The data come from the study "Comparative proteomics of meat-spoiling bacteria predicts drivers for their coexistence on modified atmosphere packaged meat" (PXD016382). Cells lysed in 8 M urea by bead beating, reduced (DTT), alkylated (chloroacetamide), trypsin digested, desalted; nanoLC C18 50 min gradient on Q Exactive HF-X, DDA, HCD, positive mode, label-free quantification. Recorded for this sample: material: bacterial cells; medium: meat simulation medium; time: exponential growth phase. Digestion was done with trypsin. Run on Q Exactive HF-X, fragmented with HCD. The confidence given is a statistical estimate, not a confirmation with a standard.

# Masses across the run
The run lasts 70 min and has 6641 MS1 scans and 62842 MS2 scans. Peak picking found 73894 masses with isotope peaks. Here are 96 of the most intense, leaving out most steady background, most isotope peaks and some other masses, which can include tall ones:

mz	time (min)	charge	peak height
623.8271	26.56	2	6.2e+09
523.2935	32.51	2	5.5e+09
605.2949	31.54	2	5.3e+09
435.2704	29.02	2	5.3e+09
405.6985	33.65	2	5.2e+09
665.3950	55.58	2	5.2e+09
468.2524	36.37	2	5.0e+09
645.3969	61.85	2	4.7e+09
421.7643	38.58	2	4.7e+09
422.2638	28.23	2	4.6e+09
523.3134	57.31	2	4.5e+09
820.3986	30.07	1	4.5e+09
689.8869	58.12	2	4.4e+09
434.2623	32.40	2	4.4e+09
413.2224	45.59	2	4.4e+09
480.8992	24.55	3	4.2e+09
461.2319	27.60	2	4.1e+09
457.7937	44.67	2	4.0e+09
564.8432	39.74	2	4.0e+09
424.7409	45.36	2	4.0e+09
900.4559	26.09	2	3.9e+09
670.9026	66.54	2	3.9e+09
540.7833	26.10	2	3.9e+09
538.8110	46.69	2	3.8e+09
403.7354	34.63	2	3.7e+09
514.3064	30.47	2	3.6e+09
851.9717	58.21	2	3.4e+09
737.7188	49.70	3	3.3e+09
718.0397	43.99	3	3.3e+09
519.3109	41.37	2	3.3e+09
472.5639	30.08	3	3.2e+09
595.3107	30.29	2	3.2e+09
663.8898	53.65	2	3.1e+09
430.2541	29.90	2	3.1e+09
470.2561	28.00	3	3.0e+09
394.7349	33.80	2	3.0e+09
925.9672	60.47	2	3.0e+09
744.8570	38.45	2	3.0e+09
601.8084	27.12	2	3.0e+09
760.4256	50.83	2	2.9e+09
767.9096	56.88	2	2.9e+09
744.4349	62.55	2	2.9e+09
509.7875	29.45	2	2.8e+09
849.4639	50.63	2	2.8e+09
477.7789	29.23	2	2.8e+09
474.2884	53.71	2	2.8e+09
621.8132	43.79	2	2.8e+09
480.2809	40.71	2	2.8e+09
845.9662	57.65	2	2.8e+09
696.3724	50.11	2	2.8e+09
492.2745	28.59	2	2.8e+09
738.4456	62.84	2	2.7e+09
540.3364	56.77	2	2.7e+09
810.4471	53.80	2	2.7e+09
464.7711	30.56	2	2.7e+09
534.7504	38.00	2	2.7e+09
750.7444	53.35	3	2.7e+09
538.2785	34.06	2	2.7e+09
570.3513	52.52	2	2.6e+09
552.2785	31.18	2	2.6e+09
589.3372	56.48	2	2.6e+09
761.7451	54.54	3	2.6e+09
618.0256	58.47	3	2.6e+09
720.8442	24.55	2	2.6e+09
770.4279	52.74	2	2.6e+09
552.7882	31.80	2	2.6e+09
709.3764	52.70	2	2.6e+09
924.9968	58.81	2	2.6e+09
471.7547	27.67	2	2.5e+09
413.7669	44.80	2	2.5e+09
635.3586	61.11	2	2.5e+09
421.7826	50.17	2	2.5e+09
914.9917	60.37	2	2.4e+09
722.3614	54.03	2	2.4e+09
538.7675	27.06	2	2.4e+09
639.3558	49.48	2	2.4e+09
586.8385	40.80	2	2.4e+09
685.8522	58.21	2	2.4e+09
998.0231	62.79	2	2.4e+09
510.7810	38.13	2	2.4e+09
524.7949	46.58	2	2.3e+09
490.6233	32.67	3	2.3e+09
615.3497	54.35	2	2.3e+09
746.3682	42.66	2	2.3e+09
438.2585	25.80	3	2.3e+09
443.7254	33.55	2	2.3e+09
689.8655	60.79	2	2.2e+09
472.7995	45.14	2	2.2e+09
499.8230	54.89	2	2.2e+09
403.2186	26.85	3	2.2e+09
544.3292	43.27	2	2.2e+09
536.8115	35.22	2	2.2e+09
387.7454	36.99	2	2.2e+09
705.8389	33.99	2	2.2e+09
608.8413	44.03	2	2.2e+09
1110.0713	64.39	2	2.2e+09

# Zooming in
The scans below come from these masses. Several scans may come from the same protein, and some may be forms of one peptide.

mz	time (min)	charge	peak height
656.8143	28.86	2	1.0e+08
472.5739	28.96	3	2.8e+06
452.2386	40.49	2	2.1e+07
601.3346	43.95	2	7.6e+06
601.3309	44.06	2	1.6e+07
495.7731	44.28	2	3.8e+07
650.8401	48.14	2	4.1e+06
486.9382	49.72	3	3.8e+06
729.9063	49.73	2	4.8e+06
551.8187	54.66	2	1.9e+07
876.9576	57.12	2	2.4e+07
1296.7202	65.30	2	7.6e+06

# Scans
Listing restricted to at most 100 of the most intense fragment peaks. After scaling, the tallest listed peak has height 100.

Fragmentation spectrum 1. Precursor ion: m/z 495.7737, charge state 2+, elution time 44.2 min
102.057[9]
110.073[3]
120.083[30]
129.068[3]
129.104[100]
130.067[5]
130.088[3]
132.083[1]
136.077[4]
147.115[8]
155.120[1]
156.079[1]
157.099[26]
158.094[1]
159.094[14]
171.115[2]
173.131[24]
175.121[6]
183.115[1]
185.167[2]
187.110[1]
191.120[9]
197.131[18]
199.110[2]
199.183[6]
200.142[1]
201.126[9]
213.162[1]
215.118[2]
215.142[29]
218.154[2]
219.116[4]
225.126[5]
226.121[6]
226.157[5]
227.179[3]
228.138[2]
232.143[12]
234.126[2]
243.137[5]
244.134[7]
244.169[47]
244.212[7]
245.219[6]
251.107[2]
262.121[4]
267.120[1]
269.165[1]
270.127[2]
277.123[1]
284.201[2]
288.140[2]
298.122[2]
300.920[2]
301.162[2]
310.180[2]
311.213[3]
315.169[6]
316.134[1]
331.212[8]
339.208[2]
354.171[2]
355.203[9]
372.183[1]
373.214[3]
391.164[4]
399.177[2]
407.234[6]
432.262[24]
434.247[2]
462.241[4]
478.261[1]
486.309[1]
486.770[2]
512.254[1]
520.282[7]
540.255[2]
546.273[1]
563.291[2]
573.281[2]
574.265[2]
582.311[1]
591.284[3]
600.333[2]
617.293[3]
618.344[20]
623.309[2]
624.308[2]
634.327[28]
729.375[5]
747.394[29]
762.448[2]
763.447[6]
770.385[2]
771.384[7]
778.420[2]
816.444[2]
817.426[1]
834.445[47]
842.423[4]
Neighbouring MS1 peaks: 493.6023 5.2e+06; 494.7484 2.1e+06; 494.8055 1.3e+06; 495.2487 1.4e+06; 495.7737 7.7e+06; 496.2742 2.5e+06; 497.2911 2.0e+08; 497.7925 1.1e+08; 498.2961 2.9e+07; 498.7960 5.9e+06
ID: GVSLNFEPK (confidence 99%)
Protein: Phosphate ABC transporter ATP-binding protein PstB (pstB, A0AAW9K905)
Assignments: 102.06 [E immonium] | 120.08 [F immonium] | 129.10 [a2+] | 130.09 [y1-NH3+] | 147.12 [y1+] | 157.10 [b2+] | 173.13 [internal-SL-CO] | 183.12 [internal-SL-H2O] | 187.11 [internal-VS] | 200.14 [internal-LN-CO] | 201.13 [internal-SL] | 226.12 [b3-H2O+] | 226.16 [y2-H2O+] | 228.14 [internal-LN] | 234.13 [internal-NF-CO] | 244.13 [b3+] | 244.17 [y2+] | 262.12 [internal-NF] | 277.12 [internal-FE] | 315.17 [internal-SLN] | 339.21 [b4-H2O+] | 355.20 [y3-H2O+] | 373.21 [y3+] | 391.16 [internal-NFE] | 462.24 [internal-SLNF] | 486.77 [p-H2O++] | 520.28 [y4+] | 634.33 [y5+] | 817.43 [y7-NH3+] | 834.45 [y7+]

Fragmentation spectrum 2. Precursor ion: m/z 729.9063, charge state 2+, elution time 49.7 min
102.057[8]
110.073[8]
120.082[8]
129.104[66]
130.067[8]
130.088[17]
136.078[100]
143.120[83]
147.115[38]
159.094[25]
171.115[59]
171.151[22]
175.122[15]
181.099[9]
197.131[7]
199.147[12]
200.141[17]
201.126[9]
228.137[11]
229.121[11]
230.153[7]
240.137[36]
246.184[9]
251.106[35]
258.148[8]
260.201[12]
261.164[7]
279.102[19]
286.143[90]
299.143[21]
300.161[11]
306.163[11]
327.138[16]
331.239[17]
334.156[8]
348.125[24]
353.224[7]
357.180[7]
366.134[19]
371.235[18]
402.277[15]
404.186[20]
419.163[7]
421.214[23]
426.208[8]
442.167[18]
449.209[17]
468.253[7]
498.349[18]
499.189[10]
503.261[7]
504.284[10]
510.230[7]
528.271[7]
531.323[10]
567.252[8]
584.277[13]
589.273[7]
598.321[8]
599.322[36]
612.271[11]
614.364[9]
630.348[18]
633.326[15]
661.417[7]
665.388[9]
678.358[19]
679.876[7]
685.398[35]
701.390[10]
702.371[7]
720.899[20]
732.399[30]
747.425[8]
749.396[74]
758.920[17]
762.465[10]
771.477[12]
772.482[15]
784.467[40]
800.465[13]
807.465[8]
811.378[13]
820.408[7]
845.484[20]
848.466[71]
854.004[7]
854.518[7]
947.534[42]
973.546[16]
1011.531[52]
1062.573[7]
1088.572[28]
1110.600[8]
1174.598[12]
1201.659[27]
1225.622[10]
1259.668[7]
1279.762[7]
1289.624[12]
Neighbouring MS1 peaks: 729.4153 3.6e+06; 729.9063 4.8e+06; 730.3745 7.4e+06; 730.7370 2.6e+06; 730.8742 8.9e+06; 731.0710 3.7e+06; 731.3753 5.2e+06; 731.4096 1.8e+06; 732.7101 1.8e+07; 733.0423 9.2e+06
ID: EKLDQIVEESLR (confidence 90%)
Protein: Phosphate ABC transporter ATP-binding protein PstB (pstB, A0AAW9K905)
Assignments: 102.06 [a1+] | 175.12 [y1+] | 230.15 [a2+] | 240.14 [b2-H2O+] | 258.15 [b2+] | 353.22 [b3-H2O+] | 371.24 [b3+] | 468.25 [b4-H2O+] | 504.28 [y4+] | 633.33 [y5+] | 665.39 [y11++] | 720.90 [p-H2O++] | 732.40 [y6+] | 845.48 [y7+] | 973.55 [y8+] | 1088.57 [y9+] | 1201.66 [y10+]
Likely co-fragmented peptide: GLDYYVAM(+15.99)EAALK (2+, m/z 730.37): 147.12 [y1+] | 171.12 [b2+] | 260.20 [y2+] | 286.14 [b3+] | 331.24 [y3+] | 402.28 [y4+] | 449.21 [b4+] | 531.32 [y5+] | 612.27 [b5+] | 678.36 [y6+] | 749.40 [y7+] | 848.47 [y8+] | 1011.53 [y9+] | 1174.60 [y10+] | 1289.62 [y11+]

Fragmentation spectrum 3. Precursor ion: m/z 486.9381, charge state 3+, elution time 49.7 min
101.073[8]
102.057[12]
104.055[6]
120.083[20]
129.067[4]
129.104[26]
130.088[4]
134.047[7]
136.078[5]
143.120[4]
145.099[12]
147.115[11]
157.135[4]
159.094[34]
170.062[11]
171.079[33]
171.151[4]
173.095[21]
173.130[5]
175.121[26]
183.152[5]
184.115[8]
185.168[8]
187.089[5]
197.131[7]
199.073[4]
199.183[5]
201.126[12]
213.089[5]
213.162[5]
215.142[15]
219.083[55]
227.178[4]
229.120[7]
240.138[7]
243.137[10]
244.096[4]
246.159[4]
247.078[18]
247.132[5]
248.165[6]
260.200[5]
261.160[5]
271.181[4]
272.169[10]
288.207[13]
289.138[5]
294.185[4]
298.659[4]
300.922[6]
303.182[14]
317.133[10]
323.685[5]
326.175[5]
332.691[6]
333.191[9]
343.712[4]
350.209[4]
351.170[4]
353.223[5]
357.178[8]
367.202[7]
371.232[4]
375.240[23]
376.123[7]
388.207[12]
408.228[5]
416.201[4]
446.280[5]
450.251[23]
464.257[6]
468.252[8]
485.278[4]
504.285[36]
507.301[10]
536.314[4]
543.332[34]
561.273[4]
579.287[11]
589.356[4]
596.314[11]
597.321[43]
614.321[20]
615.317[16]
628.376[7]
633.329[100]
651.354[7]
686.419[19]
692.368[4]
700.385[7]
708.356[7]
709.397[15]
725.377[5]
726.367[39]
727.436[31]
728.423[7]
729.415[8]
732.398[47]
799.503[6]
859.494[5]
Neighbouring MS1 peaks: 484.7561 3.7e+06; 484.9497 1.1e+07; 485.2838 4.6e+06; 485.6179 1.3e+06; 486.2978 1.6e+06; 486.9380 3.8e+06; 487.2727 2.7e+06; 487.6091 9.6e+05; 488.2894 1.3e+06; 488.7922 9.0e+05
Same neutral mass as scan 2, in a different charge state and at about the same time. Recurring here: scan 2's b3+, y1+, y4+, y5+ and y6+.
ID: EKLDQIVEESLR (confidence 99%)
Protein: Phosphate ABC transporter ATP-binding protein PstB (pstB, A0AAW9K905)
Assignments: 101.07 [Q immonium] | 102.06 [a1+] | 175.12 [y1+] | 240.14 [b2-H2O+] | 271.18 [y2-NH3+] | 288.21 [y2+] | 298.66 [b5-H2O++] | 353.22 [b3-H2O+] | 371.23 [b3+] | 375.24 [y3+] | 468.25 [b4-H2O+] | 485.28 [internal-KLDQ] | 504.29 [y4+] | 596.31 [b5-H2O+] | 614.32 [b5+] | 615.32 [y5-H2O+] | 633.33 [y5+] | 709.40 [b6-H2O+] | 732.40 [y6+]

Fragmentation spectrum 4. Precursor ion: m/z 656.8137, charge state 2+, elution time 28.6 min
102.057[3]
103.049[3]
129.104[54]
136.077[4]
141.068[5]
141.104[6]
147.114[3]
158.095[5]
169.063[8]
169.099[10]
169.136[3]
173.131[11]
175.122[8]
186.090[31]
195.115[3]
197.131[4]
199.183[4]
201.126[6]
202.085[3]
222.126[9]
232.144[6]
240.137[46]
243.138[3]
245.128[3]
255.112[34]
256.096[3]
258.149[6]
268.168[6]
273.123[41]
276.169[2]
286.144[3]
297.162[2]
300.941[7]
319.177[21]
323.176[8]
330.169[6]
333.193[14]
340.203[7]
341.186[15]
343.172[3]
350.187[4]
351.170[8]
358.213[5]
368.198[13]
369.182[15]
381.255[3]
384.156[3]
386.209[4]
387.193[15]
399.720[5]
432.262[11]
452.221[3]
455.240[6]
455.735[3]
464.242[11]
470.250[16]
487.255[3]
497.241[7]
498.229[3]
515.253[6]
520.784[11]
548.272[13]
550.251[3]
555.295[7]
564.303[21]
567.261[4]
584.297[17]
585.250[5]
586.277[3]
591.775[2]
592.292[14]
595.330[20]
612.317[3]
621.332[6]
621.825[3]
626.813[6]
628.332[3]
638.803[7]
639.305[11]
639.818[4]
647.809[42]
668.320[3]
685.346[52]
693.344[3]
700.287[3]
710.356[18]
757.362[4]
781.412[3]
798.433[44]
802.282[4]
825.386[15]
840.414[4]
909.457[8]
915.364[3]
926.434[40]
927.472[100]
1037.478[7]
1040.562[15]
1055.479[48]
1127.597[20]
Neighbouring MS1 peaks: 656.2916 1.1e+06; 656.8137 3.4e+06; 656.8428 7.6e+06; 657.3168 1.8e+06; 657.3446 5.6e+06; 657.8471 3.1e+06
ID: EKETDDYISGR (confidence 99%)
Protein: Phosphate ABC transporter ATP-binding protein PstB (pstB, A0AAW9K905)
Assignments: 102.06 [a1+] | 136.08 [Y immonium] | 158.10 [y1-NH3+] | 175.12 [y1+] | 232.14 [y2+] | 240.14 [b2-H2O+] | 258.15 [b2+] | 319.18 [y3+] | 369.18 [b3-H2O+] | 387.19 [b3+] | 432.26 [y4+] | 592.29 [y10++] | 595.33 [y5+] | 647.81 [p-H2O++] | 700.29 [b6-H2O+] | 710.36 [y6+] | 825.39 [y7+] | 926.43 [y8+] | 1037.48 [y9-H2O+] | 1055.48 [y9+]

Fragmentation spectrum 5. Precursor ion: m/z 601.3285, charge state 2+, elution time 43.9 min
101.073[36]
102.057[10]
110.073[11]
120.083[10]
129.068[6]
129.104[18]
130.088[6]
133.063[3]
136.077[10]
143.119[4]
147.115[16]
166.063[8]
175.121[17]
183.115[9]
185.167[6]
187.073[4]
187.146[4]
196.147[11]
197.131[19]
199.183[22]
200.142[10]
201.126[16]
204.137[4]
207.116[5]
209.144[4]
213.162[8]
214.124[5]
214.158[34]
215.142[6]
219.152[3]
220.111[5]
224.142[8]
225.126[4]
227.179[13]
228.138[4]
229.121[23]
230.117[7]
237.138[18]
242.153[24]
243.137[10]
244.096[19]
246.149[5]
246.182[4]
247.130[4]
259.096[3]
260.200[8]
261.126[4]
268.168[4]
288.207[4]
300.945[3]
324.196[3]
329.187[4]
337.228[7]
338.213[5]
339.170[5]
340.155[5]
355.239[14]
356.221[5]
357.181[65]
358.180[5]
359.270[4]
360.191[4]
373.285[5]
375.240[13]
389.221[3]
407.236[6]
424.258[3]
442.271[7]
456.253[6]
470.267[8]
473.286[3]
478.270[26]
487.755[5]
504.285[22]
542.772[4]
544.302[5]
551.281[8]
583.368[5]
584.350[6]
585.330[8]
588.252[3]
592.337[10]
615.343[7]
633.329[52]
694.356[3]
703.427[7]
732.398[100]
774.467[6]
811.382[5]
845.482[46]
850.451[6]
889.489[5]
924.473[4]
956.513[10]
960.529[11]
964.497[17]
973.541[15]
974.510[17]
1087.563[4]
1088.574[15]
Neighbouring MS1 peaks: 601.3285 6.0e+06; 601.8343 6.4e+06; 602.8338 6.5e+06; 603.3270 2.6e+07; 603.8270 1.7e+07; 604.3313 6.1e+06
Compared with scan 3, this peptide measures about 257.15 Da lighter. The peaks in common include scan 3's y1+, y2+, y3+, y4+, y5+ and y6+. Moved by the same mass: that scan's b5+ to 357.18 (b3+ here).
ID: LDQIVEESLR (confidence 90%)
Protein: Phosphate ABC transporter ATP-binding protein PstB (pstB, A0AAW9K905)
Assignments: 101.07 [Q immonium] | 102.06 [E immonium] | 175.12 [y1+] | 185.17 [internal-IV-CO] | 201.13 [a2+] | 213.16 [internal-IV] | 214.16 [internal-QI-CO] | 229.12 [b2+] | 242.15 [internal-QI] | 244.10 [internal-DQ] | 259.10 [internal-EE] | 288.21 [y2+] | 329.19 [a3+] | 339.17 [b3-H2O+] | 340.16 [b3-NH3+] | 357.18 [b3+] | 375.24 [y3+] | 442.27 [a4+] | 456.25 [internal-DQIV] | 470.27 [b4+] | 478.27 [y8-H2O++] | 504.29 [y4+] | 633.33 [y5+] | 732.40 [y6+] | 845.48 [y7+] | 956.51 [y8-NH3+] | 973.54 [y8+] | 1088.57 [y9+]

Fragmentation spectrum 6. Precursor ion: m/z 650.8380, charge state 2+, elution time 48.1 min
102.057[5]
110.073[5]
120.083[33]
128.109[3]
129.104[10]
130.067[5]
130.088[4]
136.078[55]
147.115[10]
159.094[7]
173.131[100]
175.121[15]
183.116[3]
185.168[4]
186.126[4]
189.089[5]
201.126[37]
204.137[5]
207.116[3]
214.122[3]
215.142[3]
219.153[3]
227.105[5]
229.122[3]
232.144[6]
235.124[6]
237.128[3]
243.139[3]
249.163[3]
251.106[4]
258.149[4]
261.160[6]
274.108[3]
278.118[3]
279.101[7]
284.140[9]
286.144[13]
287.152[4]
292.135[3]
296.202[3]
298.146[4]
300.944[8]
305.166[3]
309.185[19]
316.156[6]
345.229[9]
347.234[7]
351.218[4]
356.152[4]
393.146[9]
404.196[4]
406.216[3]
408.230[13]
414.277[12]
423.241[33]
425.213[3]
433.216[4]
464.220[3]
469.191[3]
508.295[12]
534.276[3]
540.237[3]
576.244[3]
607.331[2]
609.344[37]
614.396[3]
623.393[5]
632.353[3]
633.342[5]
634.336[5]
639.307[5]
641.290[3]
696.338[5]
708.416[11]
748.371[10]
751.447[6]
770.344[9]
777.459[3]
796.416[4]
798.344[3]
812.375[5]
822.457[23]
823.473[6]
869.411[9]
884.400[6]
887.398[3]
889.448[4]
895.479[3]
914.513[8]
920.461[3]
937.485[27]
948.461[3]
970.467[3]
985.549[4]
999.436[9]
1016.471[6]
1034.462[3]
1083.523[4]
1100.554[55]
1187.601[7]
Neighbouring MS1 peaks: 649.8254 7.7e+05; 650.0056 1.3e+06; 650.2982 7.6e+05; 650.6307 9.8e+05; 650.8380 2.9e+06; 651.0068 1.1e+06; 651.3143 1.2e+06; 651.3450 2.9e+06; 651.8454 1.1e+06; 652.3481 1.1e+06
ID: SIYDNVTYGLR (confidence 99%)
Protein: Phosphate ABC transporter ATP-binding protein PstB (pstB, A0AAW9K905)
Assignments: 136.08 [Y immonium] | 173.13 [a2+] | 175.12 [y1+] | 183.12 [b2-H2O+] | 186.13 [internal-NV-CO] | 201.13 [b2+] | 214.12 [internal-NV] | 251.11 [internal-YD-CO] | 279.10 [internal-YD] | 345.23 [y3+] | 393.15 [internal-YDN] | 508.30 [y4+] | 609.34 [y5+] | 708.42 [y6+] | 822.46 [y7+] | 920.46 [y8-NH3+] | 937.49 [y8+] | 1083.52 [y9-NH3+] | 1100.55 [y9+]

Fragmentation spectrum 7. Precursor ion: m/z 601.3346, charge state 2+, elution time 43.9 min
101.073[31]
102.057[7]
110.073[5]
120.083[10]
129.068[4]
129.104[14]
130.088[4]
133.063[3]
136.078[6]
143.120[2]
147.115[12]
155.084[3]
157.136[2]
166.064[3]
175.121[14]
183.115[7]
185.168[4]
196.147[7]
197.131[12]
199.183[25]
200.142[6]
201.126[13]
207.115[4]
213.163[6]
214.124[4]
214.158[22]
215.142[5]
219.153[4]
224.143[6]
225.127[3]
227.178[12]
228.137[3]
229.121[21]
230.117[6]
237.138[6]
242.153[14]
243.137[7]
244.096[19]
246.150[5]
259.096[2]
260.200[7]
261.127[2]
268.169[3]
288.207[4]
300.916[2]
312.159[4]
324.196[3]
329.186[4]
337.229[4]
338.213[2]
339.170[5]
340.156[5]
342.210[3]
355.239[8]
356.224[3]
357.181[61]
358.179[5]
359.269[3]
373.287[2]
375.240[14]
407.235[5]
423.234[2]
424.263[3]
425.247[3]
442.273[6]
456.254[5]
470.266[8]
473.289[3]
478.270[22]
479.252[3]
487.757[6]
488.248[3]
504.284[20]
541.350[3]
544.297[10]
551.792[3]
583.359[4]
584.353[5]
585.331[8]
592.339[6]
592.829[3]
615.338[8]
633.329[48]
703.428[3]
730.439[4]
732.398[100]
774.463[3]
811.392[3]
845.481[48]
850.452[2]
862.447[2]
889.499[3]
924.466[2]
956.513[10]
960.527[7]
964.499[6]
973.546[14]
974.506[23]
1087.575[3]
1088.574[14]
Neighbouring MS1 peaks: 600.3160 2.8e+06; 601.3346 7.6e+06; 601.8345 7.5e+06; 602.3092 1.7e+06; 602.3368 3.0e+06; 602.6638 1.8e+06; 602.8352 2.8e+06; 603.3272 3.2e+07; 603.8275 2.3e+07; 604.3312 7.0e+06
The same precursor as scan 5 and at about the same time. Recurring here: scan 5's y2+, y3+, y4+, y5+, y6+, y7+, y8+ and y9+.
ID: LDQIVEESLR (confidence 99%)
Protein: Phosphate ABC transporter ATP-binding protein PstB (pstB, A0AAW9K905)
Assignments: 101.07 [Q immonium] | 102.06 [E immonium] | 175.12 [y1+] | 185.17 [internal-IV-CO] | 201.13 [a2+] | 213.16 [internal-IV] | 214.16 [internal-QI-CO] | 229.12 [b2+] | 242.15 [internal-QI] | 244.10 [internal-DQ] | 259.10 [internal-EE] | 288.21 [y2+] | 329.19 [a3+] | 339.17 [b3-H2O+] | 340.16 [b3-NH3+] | 357.18 [b3+] | 375.24 [y3+] | 442.27 [a4+] | 456.25 [internal-DQIV] | 470.27 [b4+] | 478.27 [y8-H2O++] | 504.28 [y4+] | 633.33 [y5+] | 732.40 [y6+] | 845.48 [y7+] | 956.51 [y8-NH3+] | 973.55 [y8+] | 1088.57 [y9+]

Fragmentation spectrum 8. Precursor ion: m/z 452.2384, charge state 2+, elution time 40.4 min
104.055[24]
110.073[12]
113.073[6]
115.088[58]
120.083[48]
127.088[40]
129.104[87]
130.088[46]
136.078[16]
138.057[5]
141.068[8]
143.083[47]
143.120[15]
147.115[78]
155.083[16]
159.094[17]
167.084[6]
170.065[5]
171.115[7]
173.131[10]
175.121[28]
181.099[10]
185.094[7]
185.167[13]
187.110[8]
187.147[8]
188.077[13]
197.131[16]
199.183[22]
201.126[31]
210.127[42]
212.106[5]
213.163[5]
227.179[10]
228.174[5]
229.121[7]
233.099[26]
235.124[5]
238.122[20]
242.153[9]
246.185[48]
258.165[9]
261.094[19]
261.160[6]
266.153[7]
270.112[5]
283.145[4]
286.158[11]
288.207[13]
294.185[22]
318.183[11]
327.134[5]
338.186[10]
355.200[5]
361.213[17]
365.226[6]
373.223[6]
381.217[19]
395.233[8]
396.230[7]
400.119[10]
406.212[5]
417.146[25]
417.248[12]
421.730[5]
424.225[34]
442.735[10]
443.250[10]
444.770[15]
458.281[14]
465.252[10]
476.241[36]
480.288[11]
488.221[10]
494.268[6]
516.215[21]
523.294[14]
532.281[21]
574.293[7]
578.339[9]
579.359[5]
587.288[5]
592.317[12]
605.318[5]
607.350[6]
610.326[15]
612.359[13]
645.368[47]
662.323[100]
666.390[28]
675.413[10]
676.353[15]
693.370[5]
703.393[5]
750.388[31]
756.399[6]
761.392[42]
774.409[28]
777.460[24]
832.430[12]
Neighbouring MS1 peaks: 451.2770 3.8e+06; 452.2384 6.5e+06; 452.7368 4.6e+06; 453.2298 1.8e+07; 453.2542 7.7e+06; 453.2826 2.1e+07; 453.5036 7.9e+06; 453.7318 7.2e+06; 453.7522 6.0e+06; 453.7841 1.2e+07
ID: AAVWDDVK (confidence 99%)
Protein: Phosphate ABC transporter ATP-binding protein PstB (pstB, A0AAW9K905)
Assignments: 115.09 [a2+] | 129.10 [y1-H2O+] | 130.09 [y1-NH3+] | 143.08 [b2+] | 147.12 [y1+] | 159.09 [W immonium] | 228.17 [y2-H2O+] | 242.15 [b3+] | 246.19 [y2+] | 361.21 [y3+] | 417.15 [internal-WDD] | 476.24 [y4+] | 516.22 [internal-VWDD] | 662.32 [y5+] | 761.39 [y6+] | 832.43 [y7+]
Likely co-fragmented peptide: MEIDEIR (2+, m/z 453.23): 175.12 [y1+] | 261.09 [b2+] | 288.21 [y2+] | 417.25 [y3+] | 532.28 [y4+] | 645.37 [y5+] | 774.41 [y6+]

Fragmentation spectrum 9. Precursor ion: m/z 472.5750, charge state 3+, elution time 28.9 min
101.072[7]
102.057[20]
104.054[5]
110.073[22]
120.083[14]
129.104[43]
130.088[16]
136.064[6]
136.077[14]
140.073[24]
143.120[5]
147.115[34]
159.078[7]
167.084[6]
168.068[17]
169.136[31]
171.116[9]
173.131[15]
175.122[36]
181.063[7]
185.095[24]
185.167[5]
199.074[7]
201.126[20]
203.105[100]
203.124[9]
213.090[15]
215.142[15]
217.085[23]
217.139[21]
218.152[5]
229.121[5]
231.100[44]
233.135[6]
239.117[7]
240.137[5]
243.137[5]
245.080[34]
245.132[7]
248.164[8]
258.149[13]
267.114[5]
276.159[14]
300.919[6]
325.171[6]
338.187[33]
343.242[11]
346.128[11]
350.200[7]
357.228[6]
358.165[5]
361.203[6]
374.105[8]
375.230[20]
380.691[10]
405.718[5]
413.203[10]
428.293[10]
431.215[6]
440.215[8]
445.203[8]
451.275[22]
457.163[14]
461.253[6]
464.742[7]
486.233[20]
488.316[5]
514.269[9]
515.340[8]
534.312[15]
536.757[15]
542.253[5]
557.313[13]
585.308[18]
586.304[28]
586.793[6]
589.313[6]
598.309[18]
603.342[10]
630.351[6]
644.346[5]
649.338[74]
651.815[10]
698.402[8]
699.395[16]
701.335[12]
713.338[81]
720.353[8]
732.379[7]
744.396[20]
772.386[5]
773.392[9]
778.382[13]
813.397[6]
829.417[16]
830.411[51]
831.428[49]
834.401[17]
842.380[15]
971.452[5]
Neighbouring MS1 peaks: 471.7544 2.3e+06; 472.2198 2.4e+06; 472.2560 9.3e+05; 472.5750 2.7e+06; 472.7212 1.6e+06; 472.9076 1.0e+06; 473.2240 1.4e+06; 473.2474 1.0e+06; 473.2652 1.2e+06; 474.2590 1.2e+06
ID: IMVTHNMQQASR (confidence 90%)
Protein: Phosphate ABC transporter ATP-binding protein PstB (pstB, A0AAW9K905)
Assignments: 101.07 [Q immonium] | 104.05 [M immonium] | 110.07 [H immonium] | 175.12 [y1+] | 217.14 [a2+] | 245.13 [b2+] | 461.25 [y4+] | 486.23 [y8++] | 536.76 [y9++] | 542.25 [b9++] | 589.31 [y5+] | 651.82 [y11++] | 720.35 [y6+] | 834.40 [y7+] | 971.45 [y8+]

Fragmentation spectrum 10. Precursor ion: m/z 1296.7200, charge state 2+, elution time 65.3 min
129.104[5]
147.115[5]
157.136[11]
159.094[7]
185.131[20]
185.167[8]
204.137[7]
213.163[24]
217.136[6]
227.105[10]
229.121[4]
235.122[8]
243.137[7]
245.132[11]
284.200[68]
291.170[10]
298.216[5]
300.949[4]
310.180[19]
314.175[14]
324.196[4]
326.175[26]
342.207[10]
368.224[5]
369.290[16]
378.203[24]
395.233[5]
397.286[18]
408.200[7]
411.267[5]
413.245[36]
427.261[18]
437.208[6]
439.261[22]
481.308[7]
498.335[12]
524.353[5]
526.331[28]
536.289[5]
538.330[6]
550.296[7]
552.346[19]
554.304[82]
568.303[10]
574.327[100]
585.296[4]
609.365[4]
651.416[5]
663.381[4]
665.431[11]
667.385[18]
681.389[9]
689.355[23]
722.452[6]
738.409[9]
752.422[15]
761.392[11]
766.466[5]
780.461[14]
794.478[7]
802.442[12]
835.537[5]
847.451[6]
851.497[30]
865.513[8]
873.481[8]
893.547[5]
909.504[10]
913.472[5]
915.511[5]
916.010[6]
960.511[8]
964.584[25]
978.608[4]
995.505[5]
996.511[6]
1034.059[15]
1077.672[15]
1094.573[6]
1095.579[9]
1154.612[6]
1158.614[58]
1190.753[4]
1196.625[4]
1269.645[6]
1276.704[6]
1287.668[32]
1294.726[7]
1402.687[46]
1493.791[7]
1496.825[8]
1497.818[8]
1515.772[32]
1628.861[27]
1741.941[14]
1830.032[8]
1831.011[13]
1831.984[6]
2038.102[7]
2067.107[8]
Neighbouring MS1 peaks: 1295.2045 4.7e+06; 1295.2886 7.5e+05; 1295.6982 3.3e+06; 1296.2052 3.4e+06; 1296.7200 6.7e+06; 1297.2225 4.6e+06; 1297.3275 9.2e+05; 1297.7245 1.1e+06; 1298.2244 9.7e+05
ID: VLAIEPEVILLDEPTSALDPVSSGK (confidence 99%)
Protein: Phosphate ABC transporter ATP-binding protein PstB (pstB, A0AAW9K905)
Assignments: 129.10 [y1-H2O+] | 147.12 [y1+] | 185.17 [a2+] | 204.14 [y2+] | 213.16 [b2+] | 227.11 [internal-EP] | 229.12 [internal-EV] | 243.14 [internal-IE] | 284.20 [b3+] | 291.17 [y3+] | 298.22 [internal-LAI] | 314.18 [internal-AIE] | 324.20 [internal-EVI-H2O] | 326.18 [internal-PEV] | 342.21 [internal-EVI] | 369.29 [a4+] | 378.20 [y4+] | 397.29 [b4+] | 427.26 [internal-LAIE] | 439.26 [internal-PEVI] | 498.34 [a5+] | 526.33 [b5+] | 552.35 [internal-PEVIL] | 574.33 [y6+] | 585.30 [internal-PTSALD] | 665.43 [internal-PEVILL] | 689.36 [y7+] | 752.42 [b7+] | 802.44 [y8+] | 851.50 [b8+] | 873.48 [y9+] | 960.51 [y10+] | 964.58 [b9+] | 1034.06 [y20++] | 1077.67 [b10+] | 1158.61 [y12+] | 1190.75 [b11+] | 1269.65 [y13-H2O+] | 1287.67 [y13+] | 1402.69 [y14+] | 1515.77 [y15+] | 1628.86 [y16+] | 1741.94 [y17+] | 2067.11 [y20+]
Likely co-fragmented peptide: AIVYENAPHVTTPLWMVLPFYK (2+, m/z 1295.20): 185.13 [b2+] | 310.18 [y2+] | 554.30 [y4+] | 667.39 [y5+] | 761.39 [b7+] | 995.51 [b9+] | 1094.57 [b10+]

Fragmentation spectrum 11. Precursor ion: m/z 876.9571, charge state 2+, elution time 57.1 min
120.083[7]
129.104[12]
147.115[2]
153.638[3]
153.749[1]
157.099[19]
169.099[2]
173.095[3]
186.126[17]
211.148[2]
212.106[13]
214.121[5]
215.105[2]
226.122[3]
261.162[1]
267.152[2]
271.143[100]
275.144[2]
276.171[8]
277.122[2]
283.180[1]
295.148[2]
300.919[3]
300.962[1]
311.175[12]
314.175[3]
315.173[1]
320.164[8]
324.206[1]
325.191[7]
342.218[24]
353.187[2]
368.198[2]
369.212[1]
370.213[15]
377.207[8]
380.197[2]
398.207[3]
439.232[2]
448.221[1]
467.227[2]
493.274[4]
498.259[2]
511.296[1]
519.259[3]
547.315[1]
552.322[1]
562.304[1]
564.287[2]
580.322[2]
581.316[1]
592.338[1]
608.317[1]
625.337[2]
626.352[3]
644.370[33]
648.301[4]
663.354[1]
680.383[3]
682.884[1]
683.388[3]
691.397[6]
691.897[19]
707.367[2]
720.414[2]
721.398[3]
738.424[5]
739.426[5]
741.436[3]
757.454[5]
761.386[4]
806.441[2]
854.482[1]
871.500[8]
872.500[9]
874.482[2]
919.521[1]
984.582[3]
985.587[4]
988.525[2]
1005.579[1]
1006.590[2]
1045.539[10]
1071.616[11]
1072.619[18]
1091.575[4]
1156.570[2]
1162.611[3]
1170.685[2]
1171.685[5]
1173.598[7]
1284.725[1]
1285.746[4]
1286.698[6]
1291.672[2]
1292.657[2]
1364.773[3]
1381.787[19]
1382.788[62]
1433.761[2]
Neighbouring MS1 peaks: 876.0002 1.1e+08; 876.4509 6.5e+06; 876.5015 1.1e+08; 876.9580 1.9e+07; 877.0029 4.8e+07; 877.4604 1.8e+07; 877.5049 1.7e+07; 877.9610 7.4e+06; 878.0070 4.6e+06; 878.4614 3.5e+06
ID: TAFFLQGNLIEAGDTR (confidence 90%)
Protein: Phosphate ABC transporter ATP-binding protein PstB (pstB, A0AAW9K905)
Assignments: 120.08 [F immonium] | 173.10 [b2+] | 276.17 [y2+] | 320.16 [b3+] | 448.22 [y4+] | 519.26 [y5+] | 552.32 [a5+] | 562.30 [b5-H2O+] | 580.32 [b5+] | 648.30 [y6+] | 761.39 [y7+] | 874.48 [y8+] | 988.53 [y9+] | 1045.54 [y10+] | 1156.57 [y11-NH3+] | 1173.60 [y11+] | 1286.70 [y12+] | 1433.76 [y13+]
Likely co-fragmented peptide: GVNVPNVSINLPGITEK (2+, m/z 876.00): 147.12 [y1+] | 157.10 [b2+] | 271.14 [b3+] | 370.21 [b4+] | 377.21 [y3+] | 547.32 [y5+] | 581.32 [b6+] | 644.37 [y6+] | 680.38 [b7+] | 757.45 [y7+] | 871.50 [y8+] | 984.58 [y9+] | 1071.62 [y10+] | 1170.69 [y11+] | 1381.79 [y13+]

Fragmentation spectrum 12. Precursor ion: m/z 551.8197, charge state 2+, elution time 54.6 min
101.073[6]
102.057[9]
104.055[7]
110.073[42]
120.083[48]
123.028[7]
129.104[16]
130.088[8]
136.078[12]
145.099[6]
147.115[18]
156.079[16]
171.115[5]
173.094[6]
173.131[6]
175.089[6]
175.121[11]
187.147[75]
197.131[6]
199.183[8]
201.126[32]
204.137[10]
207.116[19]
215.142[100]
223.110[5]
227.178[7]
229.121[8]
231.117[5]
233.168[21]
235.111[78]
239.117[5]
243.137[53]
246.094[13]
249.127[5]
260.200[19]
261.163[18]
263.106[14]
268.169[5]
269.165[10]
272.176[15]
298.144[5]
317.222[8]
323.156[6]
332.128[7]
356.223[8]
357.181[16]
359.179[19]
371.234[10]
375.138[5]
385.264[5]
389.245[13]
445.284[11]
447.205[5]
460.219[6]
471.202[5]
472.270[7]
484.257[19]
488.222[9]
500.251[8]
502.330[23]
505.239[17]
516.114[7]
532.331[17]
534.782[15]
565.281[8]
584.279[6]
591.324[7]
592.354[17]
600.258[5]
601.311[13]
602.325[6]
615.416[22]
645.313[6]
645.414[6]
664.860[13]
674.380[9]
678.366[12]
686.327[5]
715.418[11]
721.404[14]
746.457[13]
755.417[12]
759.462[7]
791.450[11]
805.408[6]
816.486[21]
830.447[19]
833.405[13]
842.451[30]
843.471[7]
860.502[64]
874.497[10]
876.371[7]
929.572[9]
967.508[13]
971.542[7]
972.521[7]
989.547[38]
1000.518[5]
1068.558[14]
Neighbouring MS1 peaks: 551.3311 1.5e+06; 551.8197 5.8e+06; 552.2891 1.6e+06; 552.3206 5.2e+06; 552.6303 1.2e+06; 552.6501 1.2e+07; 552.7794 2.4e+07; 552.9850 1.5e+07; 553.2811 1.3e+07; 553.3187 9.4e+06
ID: IENMLLELK (confidence 99%)
Protein: Phosphate ABC transporter ATP-binding protein PstB (pstB, A0AAW9K905)
Assignments: 102.06 [E immonium] | 104.06 [M immonium] | 129.10 [y1-H2O+] | 130.09 [y1-NH3+] | 147.12 [y1+] | 215.14 [a2+] | 243.14 [b2+] | 260.20 [y2+] | 356.22 [internal-LLE] | 357.18 [b3+] | 359.18 [internal-NML] | 371.23 [y3-H2O+] | 375.14 [internal-ENM] | 389.25 [y3+] | 488.22 [b4+] | 502.33 [y4+] | 584.28 [b5-NH3+] | 601.31 [b5+] | 615.42 [y5+] | 746.46 [y6+] | 843.47 [y7-NH3+] | 860.50 [y7+] | 971.54 [y8-H2O+] | 972.52 [y8-NH3+] | 989.55 [y8+]
Likely co-fragmented peptide: TIIFITHDLNEALR (3+, m/z 552.65): 175.12 [y1+] | 715.42 [y6+] | 830.45 [y7+] | 967.51 [y8+] | 1068.56 [y9+]

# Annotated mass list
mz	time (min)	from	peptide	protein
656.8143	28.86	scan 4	EKETDDYISGR	pstB
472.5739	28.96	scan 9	IMVTHNMQQASR	pstB
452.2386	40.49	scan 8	AAVWDDVK	pstB
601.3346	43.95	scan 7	LDQIVEESLR	pstB
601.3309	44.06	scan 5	LDQIVEESLR	pstB
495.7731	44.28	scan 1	GVSLNFEPK	pstB
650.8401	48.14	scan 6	SIYDNVTYGLR	pstB
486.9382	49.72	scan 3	EKLDQIVEESLR	pstB
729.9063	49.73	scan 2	EKLDQIVEESLR	pstB
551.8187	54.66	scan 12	IENMLLELK	pstB
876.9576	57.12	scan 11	TAFFLQGNLIEAGDTR	pstB
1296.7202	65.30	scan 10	VLAIEPEVILLDEPTSALDPVSSGK	pstB

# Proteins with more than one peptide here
- Scans 1, 2, 3, 4, 5, 6, 7, 8, 9, 10, 11 and 12: 10 peptides of Phosphate ABC transporter ATP-binding protein PstB (pstB, A0AAW9K905). These scans cover residues 25-33, 103-113, 121-132, 134-141, 164-197, 203-214, 219-234 and 242-252 of its 254 residues.